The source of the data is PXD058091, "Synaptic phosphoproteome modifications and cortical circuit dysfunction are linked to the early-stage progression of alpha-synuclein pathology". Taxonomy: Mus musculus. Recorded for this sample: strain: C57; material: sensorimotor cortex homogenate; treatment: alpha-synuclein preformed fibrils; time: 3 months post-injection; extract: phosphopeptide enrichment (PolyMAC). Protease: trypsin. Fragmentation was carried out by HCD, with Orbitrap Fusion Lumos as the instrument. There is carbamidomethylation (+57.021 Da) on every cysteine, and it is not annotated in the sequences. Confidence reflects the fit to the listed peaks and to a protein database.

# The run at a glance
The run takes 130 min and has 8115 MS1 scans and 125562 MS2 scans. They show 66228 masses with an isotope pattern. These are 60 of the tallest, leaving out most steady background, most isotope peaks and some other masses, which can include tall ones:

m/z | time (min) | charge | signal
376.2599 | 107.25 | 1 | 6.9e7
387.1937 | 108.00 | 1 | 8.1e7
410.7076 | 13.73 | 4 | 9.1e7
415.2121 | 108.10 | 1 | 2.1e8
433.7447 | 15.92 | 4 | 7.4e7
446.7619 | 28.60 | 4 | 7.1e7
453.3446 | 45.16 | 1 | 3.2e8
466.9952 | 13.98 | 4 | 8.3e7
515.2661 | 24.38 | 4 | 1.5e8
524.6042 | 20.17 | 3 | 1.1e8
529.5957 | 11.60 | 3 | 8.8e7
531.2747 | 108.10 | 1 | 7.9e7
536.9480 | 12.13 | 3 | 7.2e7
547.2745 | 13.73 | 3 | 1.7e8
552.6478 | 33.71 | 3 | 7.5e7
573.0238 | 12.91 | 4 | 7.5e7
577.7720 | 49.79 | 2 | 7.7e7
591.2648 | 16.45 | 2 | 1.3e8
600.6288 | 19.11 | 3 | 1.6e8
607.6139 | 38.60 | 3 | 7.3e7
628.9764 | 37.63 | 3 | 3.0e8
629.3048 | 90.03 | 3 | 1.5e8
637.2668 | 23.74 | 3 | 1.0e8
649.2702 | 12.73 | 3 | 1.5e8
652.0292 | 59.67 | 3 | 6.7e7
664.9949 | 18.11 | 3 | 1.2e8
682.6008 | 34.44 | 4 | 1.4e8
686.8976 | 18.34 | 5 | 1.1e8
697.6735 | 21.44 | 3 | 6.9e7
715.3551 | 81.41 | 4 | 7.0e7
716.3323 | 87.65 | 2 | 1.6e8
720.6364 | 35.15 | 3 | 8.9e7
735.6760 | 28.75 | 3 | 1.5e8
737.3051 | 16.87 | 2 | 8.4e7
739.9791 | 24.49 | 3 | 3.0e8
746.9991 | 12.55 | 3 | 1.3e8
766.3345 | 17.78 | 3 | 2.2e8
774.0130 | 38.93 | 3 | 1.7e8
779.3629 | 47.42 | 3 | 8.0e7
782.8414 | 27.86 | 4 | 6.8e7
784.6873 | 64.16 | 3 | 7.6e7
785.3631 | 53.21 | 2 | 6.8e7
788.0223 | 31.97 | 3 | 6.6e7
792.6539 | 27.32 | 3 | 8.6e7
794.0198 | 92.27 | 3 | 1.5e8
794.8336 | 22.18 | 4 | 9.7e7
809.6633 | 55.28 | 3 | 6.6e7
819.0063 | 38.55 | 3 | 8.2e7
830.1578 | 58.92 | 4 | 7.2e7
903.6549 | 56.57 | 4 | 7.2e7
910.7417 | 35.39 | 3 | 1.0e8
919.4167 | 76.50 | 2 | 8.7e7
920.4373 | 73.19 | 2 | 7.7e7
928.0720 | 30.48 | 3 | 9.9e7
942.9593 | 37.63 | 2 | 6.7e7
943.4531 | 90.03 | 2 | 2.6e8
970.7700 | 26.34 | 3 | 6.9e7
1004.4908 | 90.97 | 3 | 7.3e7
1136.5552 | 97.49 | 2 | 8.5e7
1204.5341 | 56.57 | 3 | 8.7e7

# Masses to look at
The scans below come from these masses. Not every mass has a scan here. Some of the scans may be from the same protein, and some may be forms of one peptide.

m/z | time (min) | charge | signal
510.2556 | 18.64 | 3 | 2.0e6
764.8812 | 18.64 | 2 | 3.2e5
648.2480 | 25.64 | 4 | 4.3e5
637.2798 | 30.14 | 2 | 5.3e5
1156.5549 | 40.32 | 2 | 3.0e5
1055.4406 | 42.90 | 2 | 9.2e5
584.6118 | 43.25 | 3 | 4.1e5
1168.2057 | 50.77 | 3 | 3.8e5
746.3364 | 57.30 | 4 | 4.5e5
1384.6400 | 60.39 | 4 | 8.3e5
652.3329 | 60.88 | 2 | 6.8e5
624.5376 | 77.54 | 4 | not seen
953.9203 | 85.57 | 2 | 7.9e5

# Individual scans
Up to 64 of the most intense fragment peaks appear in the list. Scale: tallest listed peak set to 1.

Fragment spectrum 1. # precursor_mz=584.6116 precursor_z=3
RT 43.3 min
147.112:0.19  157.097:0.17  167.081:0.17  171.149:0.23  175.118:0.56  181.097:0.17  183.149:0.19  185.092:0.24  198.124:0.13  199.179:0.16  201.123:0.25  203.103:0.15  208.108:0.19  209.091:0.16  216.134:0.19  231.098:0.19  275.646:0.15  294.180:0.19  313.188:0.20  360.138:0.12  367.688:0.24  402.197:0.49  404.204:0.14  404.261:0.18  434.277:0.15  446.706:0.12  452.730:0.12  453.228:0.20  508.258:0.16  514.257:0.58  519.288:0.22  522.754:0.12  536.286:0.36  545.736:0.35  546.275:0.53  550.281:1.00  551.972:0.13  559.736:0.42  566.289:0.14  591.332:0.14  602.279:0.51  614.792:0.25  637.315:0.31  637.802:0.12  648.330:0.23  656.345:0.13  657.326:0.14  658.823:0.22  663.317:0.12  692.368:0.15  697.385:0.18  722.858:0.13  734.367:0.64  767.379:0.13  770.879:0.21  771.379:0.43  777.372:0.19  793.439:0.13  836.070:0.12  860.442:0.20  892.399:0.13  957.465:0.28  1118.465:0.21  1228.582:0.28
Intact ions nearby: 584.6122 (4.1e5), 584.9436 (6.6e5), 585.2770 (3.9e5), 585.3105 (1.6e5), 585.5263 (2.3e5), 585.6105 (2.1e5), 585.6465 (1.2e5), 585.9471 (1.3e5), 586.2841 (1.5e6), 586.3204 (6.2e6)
Peptide: LPSKPSSPGS(+79.97)PSPMFR
Certainty: 95%
Lower-ranked matches: none
Protein: DENN domain containing 4A (Dennd4a, E9Q8V6)
Labelled peaks: {"175.118": "y(1)+", "453.228": "y(3)+", "550.281": "y(4)+", "275.646": "y(4)++", "637.315": "y(5)+", "734.367": "y(6)+", "367.688": "y(6)++", "697.385": "b(7)+", "402.197": "y(7)-H3PO4++", "957.465": "y(9)-H3PO4+", "522.754": "y(10)-H3PO4++", "1228.582": "y(12)-H3PO4+", "614.792": "y(12)-H3PO4++", "770.879": "y(15)-H3PO4++", "183.149": "a(2)+", "313.188": "int PSK"}

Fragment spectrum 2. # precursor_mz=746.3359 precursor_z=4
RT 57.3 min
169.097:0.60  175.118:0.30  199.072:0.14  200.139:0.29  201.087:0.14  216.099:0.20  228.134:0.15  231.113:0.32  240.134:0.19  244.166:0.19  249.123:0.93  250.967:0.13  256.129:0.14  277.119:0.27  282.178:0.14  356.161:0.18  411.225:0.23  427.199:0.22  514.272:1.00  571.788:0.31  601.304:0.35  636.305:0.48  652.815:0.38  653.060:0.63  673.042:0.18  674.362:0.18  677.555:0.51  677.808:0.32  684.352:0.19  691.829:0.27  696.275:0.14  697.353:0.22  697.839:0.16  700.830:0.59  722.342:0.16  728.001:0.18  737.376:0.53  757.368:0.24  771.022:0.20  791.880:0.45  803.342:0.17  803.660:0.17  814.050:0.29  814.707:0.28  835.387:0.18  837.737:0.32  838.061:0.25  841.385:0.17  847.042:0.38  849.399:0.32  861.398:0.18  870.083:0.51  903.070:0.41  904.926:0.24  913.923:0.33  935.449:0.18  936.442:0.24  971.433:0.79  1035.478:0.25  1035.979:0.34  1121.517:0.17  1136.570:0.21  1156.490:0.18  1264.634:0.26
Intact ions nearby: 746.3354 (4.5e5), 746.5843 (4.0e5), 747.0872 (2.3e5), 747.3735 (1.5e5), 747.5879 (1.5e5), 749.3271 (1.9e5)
Peptide: EFPALEQKDEDS(+79.97)LEEDAQRAPGSGQR
Certainty: 99%
Lower-ranked matches: none
Protein: NAC-alpha domain-containing protein 1 (Nacad, Q5SWP3)
Labelled peaks: {"175.118": "y(1)+", "601.304": "y(6)+", "514.272": "y(10)++", "571.788": "y(11)++", "636.305": "y(12)++", "700.830": "y(13)++", "757.368": "y(14)++", "277.119": "b(2)+", "691.829": "y(13)-H2O++", "791.880": "y(15)-H3PO4++", "849.399": "y(16)-H3PO4++", "913.923": "y(17)-H3PO4++", "971.433": "y(18)-H3PO4++", "1035.478": "y(19)-H3PO4++", "356.161": "b(3)-H2O+", "427.199": "b(4)-H2O+", "249.123": "a(2)+", "282.178": "int PAL", "411.225": "int PALE", "1035.979": "y(19)-H3PO4++ 13C"}

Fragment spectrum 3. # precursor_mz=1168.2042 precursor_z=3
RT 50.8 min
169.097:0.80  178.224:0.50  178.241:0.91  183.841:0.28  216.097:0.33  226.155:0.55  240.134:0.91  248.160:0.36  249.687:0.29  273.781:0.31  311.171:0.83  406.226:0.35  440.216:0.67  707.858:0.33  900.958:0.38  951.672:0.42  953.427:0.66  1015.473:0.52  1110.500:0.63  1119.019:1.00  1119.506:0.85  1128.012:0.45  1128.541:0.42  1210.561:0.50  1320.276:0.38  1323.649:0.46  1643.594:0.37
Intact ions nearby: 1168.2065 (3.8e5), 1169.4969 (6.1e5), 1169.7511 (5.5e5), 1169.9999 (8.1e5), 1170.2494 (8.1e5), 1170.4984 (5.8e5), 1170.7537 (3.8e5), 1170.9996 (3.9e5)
Peptide: TAPAAAETTNESETVPKS(+79.97)PTDLTGVCSSNVSATK selected as M+1
Certainty: 30%
Lower-ranked matches: TAPAAAETTNES(+79.97)ETVPKSPTDLTGVCSSNVSATK selected as M+1 (prob. 10%); TAPAAAETTNESET(+79.97)VPKSPTDLTGVCSSNVSATK selected as M+1 (prob. 5%); TAPAAAET(+79.97)TNESETVPKSPTDLTGVCSSNVSATK selected as M+1 (prob. 5%)
The fragments leave the site open.
Protein: Centriolar coiled-coil protein of 110 kDa (Ccp110, Q7TSH4), if the peptide is right
Labelled peaks, taking the likeliest candidate: {"248.160": "y(2)+", "406.226": "y(4)+", "953.427": "y(9)+", "1210.561": "y(12)+", "1323.649": "y(13)+", "1110.500": "y(32)+++"}

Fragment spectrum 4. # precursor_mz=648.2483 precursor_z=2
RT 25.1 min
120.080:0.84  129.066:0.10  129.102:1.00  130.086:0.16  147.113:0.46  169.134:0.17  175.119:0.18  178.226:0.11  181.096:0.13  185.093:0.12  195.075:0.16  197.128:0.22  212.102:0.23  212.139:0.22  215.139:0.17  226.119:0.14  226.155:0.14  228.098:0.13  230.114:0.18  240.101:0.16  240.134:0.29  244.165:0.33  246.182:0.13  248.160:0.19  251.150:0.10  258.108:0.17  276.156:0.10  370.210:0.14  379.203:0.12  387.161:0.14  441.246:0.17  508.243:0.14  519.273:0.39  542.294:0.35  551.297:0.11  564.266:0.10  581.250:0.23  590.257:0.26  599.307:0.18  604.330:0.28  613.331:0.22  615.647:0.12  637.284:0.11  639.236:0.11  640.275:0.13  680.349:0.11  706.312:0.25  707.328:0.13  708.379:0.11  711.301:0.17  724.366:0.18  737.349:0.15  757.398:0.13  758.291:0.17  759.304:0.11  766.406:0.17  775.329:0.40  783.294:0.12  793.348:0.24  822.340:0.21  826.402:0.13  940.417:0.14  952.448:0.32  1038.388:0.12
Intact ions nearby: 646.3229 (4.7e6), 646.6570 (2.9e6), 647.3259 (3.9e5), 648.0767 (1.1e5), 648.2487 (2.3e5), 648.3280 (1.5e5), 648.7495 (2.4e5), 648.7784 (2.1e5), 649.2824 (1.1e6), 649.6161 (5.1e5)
Peptide: QEFSS(+79.97)EEMTK
Certainty: 80%
Lower-ranked matches: QEFS(+79.97)SEEMTK (prob. 15%)
The fragments leave the site open.
Protein: Vascular cell adhesion protein 1 (Vcam1, P29533)
Labelled peaks, taking the likeliest candidate: {"147.113": "y(1)+", "248.160": "y(2)+", "379.203": "y(3)+", "508.243": "y(4)+", "637.284": "y(5)+", "1038.388": "y(8)+", "258.108": "b(2)+", "129.102": "y(1)-H2O+", "130.086": "y(1)-NH3+", "706.312": "y(6)-H3PO4+", "230.114": "a(2)+", "639.236": "precursor-H2O++", "120.080": "imm(F)"}

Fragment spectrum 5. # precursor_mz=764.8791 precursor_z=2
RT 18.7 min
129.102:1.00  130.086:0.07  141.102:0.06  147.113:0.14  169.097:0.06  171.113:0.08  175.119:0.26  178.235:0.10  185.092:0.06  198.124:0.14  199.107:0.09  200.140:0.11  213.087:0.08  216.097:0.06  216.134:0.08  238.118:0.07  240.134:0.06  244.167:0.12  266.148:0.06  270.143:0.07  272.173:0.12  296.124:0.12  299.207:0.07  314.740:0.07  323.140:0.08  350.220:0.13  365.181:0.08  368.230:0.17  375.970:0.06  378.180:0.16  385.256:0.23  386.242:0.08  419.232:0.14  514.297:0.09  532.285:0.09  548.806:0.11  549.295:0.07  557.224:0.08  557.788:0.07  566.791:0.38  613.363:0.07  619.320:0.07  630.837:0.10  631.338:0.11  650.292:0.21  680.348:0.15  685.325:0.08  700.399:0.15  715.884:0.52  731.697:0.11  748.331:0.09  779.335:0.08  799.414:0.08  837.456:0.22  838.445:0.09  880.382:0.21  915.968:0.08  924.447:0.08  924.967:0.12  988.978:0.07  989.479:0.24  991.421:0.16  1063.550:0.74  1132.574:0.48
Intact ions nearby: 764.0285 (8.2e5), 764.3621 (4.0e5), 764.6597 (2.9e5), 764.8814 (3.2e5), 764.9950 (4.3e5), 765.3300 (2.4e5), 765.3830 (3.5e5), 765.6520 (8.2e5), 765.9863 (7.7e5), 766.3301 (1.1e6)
Peptide: VAKS(+79.97)PEHSVEPIR
Certainty: 99%
Lower-ranked matches: none
Protein: Kinase D-interacting substrate of 220 kDa (Kidins220, E9Q9B7)
Labelled peaks: {"175.119": "y(1)+", "385.256": "y(3)+", "514.297": "y(4)+", "613.363": "y(5)+", "700.399": "y(6)+", "837.456": "y(7)+", "419.232": "y(7)++", "1063.550": "y(9)+", "532.285": "y(9)++", "171.113": "b(2)+", "299.207": "b(3)+", "1132.574": "y(10)-H3PO4+", "566.791": "y(10)-H3PO4++", "630.837": "y(11)-H3PO4++", "368.230": "b(4)-H3PO4+", "715.884": "precursor-H3PO4++", "631.338": "y(11)-H3PO4++ 13C"}

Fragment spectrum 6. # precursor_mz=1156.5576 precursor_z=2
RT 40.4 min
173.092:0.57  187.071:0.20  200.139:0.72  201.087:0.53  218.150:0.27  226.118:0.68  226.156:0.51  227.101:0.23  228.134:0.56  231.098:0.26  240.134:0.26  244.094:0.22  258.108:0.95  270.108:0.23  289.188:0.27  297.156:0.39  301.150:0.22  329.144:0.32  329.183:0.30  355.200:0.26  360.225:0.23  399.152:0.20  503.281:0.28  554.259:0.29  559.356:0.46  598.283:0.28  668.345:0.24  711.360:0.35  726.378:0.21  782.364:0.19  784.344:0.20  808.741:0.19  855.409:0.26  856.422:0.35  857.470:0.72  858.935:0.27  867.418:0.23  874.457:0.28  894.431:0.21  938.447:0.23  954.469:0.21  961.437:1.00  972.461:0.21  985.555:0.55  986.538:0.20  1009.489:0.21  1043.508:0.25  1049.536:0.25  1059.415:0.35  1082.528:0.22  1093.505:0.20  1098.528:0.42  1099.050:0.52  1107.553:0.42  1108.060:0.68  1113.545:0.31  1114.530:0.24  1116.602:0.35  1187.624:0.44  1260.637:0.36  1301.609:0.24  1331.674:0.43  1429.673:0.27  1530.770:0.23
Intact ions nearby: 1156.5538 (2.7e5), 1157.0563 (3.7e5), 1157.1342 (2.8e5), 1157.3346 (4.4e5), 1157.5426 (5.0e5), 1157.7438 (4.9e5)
Peptide: NLTS(+79.97)SSLNDISDKPEKDQLK
Certainty: 40%
Lower-ranked matches: NLTSSS(+79.97)LNDISDKPEKDQLK (prob. 25%); NLTSS(+79.97)SLNDISDKPEKDQLK (prob. 20%)
The fragments leave the site open.
Protein: Electrogenic sodium bicarbonate cotransporter 1 (Slc4a4, O88343)
Labelled peaks, taking the likeliest candidate: {"503.281": "y(4)+", "857.470": "y(7)+", "985.555": "y(8)+", "1187.624": "y(10)+", "228.134": "b(2)+", "329.183": "b(3)+", "1114.530": "b(11)-H3PO4+", "856.422": "b(16)-H3PO4++", "200.139": "a(2)+", "1107.553": "precursor-H3PO4++", "598.283": "int PEKDQ", "711.360": "int PEKDQL", "1108.060": "precursor-H3PO4++ 13C"}

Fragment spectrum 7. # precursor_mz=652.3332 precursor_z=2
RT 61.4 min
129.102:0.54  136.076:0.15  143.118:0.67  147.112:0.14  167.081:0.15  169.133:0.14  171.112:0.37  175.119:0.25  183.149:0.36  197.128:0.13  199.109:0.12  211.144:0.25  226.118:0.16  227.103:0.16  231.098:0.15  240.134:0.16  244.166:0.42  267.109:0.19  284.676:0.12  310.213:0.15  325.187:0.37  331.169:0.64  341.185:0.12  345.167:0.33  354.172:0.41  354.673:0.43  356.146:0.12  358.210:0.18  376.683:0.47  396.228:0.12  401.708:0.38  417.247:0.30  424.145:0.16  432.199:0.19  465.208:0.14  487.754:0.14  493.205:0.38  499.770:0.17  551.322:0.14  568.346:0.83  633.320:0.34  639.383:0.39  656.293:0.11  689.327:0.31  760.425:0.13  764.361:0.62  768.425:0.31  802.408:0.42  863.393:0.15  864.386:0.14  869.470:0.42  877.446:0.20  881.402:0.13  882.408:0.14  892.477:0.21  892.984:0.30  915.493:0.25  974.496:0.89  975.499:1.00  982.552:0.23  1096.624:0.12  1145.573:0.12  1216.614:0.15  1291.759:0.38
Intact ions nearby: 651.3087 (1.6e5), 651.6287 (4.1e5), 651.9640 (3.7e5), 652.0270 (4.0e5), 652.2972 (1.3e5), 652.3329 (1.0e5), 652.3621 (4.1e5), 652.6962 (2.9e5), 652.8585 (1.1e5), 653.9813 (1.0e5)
Peptide: TEVPIMTEQQK
Certainty: 90%
Lower-ranked matches: none
Protein: Cilia and flagella associated protein 92 (Cfap92, A0A571BDQ7)
Labelled peaks: {"147.112": "y(1)+", "633.320": "y(5)+", "764.361": "y(6)+", "877.446": "y(7)+", "974.496": "y(8)+", "487.754": "y(8)++", "231.098": "b(2)+", "129.102": "y(1)-H2O+", "975.499": "y(8)+ 13C"}

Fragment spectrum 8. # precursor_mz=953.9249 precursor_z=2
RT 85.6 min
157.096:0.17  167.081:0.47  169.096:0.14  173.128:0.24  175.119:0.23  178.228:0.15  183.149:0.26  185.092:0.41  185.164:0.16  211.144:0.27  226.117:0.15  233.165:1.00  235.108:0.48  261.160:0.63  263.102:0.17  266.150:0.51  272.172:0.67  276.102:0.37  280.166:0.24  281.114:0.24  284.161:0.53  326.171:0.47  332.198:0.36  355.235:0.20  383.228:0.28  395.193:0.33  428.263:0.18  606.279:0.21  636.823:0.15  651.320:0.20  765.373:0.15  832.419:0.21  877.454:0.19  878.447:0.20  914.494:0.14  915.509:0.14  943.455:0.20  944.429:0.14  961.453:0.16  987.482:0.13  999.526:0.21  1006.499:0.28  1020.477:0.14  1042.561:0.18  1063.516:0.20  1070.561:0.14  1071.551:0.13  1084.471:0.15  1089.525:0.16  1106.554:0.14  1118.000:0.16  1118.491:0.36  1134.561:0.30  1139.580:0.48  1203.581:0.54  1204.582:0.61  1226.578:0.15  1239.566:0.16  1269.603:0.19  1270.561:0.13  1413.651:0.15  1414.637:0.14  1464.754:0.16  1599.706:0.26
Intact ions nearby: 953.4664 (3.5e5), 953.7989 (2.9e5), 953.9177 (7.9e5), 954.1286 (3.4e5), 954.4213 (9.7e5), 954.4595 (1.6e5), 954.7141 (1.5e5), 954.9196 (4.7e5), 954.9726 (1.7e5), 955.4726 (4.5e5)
Peptide: FLALM(+15.99)REEGAS(+79.97)PLDFD
Certainty: 90%
Lower-ranked matches: none
Protein: Vesicle-fusing ATPase (Nsf, P46460)
Labelled peaks: {"281.114": "y(2)+", "606.279": "y(5)+", "261.160": "b(2)+", "332.198": "b(3)+", "877.454": "b(7)+", "1006.499": "b(8)+", "1063.516": "b(9)+", "1134.561": "b(10)+", "263.102": "y(2)-H2O+", "999.526": "b(9)-CH4SO+", "1070.561": "b(10)-CH4SO+", "1203.581": "b(11)-H3PO4+", "233.165": "a(2)+", "326.171": "int PLD", "1204.582": "b(11)-H3PO4+ 13C"}

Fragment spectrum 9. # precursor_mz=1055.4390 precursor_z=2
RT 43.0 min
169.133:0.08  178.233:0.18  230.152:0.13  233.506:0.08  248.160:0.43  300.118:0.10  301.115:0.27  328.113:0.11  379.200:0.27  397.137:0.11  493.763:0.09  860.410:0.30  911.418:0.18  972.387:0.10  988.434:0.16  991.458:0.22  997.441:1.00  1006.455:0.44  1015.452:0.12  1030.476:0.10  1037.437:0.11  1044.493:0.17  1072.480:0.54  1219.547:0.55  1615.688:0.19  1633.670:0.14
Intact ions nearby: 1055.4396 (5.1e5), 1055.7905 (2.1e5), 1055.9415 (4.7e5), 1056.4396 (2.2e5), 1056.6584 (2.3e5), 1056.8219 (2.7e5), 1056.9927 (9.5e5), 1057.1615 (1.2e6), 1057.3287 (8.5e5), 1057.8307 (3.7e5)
Peptide: GDQLMNRQEFSS(+79.97)EEMTK
Certainty: 65%
Lower-ranked matches: GDQLMNRQEFS(+79.97)SEEMTK (prob. 25%)
The fragments leave the site open.
Protein: Vascular cell adhesion protein 1 (Vcam1, P29533)
Labelled peaks, taking the likeliest candidate: {"248.160": "y(2)+", "379.200": "y(3)+", "301.115": "b(3)+", "1072.480": "b(9)+", "1219.547": "b(10)+", "230.152": "y(2)-H2O+", "1633.670": "b(14)-H3PO4+", "1044.493": "a(9)+"}

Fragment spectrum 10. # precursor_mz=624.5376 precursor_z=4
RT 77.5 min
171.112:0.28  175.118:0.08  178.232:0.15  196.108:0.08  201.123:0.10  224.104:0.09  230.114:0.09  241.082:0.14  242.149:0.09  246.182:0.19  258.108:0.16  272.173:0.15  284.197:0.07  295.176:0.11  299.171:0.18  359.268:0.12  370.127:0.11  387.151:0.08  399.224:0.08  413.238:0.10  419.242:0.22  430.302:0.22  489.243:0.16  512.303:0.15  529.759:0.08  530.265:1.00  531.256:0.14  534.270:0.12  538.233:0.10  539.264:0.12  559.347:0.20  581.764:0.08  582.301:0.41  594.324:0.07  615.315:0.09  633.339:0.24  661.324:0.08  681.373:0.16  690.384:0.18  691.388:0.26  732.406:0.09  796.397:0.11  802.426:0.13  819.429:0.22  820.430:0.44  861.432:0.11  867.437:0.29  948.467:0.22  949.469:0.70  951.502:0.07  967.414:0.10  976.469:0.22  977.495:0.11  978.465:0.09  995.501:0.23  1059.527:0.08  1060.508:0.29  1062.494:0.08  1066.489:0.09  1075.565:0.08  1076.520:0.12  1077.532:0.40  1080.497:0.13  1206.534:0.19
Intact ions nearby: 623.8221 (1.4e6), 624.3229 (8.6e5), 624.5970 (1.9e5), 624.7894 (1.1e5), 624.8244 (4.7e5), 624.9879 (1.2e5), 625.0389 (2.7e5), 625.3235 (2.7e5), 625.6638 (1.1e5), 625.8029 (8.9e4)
Peptide: LDDGHLNN(+0.98)S(+79.97)LGSPVQADVYFPR
Certainty: 45%
Lower-ranked matches: LDDGHLN(+0.98)NS(+79.97)LGSPVQADVYFPR (prob. 40%)
Protein: Galectin-related protein (Lgalsl, Q8VED9)
Labelled peaks, taking the likeliest candidate: {"175.118": "y(1)+", "272.173": "y(2)+", "419.242": "y(3)+", "582.301": "y(4)+", "681.373": "y(5)+", "796.397": "y(6)+", "867.437": "y(7)+", "995.501": "y(8)+", "538.233": "b(5)+", "977.495": "y(8)-H2O+", "978.465": "y(8)-NH3+", "489.243": "y(8)-H2O++", "1077.532": "y(9)-NH3+", "539.264": "y(9)-NH3++", "1062.494": "b(10)-H3PO4+", "1206.534": "b(12)-H3PO4+", "201.123": "a(2)+", "299.171": "int VQA"}

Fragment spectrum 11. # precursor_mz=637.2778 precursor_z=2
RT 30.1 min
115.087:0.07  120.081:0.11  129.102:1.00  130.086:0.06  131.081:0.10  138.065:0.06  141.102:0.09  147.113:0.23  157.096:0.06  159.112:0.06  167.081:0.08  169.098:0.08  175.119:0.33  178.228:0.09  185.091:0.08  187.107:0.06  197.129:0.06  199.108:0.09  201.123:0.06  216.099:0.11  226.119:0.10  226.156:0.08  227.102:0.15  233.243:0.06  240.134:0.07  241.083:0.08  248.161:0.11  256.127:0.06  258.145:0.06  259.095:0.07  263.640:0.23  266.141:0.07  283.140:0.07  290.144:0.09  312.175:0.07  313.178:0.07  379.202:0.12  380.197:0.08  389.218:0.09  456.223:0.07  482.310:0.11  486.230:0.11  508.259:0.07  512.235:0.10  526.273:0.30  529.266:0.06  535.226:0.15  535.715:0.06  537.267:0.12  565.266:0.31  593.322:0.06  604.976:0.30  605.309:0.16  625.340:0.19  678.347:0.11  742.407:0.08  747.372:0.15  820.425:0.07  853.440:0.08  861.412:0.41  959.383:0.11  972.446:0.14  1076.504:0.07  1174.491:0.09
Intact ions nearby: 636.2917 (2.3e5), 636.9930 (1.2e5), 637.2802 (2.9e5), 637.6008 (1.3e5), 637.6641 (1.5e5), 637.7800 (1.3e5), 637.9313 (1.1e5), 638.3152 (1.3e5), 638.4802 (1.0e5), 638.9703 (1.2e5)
Peptide: VSQNS(+79.97)LGEMTK
Certainty: 99%
Lower-ranked matches: none
Protein: Kinase D-interacting substrate of 220 kDa (Kidins220, E9Q9B7)
Labelled peaks: {"147.113": "y(1)+", "248.161": "y(2)+", "379.202": "y(3)+", "565.266": "y(5)+", "283.140": "y(5)++", "678.347": "y(6)+", "959.383": "y(8)+", "1174.491": "y(10)+", "187.107": "b(2)+", "129.102": "y(1)-H2O+", "130.086": "y(1)-NH3+", "747.372": "y(7)-H3PO4+", "861.412": "y(8)-H3PO4+", "535.226": "y(9)-H2O++", "535.715": "y(9)-NH3++", "1076.504": "y(10)-H3PO4+", "169.098": "b(2)-H2O+", "159.112": "a(2)+"}

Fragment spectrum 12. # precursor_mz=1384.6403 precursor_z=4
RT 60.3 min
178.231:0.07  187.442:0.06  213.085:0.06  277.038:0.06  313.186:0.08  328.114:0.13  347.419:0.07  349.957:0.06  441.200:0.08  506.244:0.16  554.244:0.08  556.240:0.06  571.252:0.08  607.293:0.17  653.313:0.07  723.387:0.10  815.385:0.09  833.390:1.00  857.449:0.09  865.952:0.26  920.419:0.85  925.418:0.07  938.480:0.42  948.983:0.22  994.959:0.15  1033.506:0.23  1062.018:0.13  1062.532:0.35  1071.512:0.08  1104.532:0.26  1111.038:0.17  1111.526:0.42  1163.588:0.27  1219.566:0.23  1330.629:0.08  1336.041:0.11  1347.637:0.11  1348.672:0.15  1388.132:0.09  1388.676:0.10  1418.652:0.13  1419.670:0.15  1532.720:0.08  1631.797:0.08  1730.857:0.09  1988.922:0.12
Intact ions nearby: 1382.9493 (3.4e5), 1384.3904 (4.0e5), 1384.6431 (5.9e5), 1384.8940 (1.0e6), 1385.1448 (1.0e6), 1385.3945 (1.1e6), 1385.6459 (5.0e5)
Peptide: not identified

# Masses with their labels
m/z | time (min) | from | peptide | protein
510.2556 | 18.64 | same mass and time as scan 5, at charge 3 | VAKS(+79.97)PEHSVEPIR | Kidins220
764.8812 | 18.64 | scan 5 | VAKS(+79.97)PEHSVEPIR | Kidins220
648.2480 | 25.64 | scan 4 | QEFSS(+79.97)EEMTK (site uncertain) | Vcam1
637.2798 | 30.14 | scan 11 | VSQNS(+79.97)LGEMTK | Kidins220
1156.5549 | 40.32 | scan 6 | NLTS(+79.97)SSLNDISDKPEKDQLK (site uncertain) | Slc4a4
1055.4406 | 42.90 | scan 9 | GDQLMNRQEFSS(+79.97)EEMTK (site uncertain) | Vcam1
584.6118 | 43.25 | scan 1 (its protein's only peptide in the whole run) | LPSKPSSPGS(+79.97)PSPMFR | Dennd4a (rests on one peptide)
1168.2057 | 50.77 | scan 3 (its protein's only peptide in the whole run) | TAPAAAETTNESETVPKS(+79.97)PTDLTGVCSSNVSATK selected as M+1 (only a guess) | Ccp110, if the peptide is right (rests on one peptide)
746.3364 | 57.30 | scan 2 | EFPALEQKDEDS(+79.97)LEEDAQRAPGSGQR | Nacad
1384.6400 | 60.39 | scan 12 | unknown | -
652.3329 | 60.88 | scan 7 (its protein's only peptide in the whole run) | TEVPIMTEQQK | Cfap92 (rests on one peptide)
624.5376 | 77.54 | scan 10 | LDDGHLNN(+0.98)S(+79.97)LGSPVQADVYFPR (uncertain) | Lgalsl
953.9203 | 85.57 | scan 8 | FLALM(+15.99)REEGAS(+79.97)PLDFD | Nsf

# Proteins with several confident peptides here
- Scans 4 and 9: 2 peptides of Vascular cell adhesion protein 1 (Vcam1, P29533). These scans cover residues 155-171 of its 739 residues.
- Scans 5 and 11: 2 peptides of Kinase D-interacting substrate of 220 kDa (Kidins220, E9Q9B7). These scans cover residues 881-891 and 1575-1587 of its 1793 residues.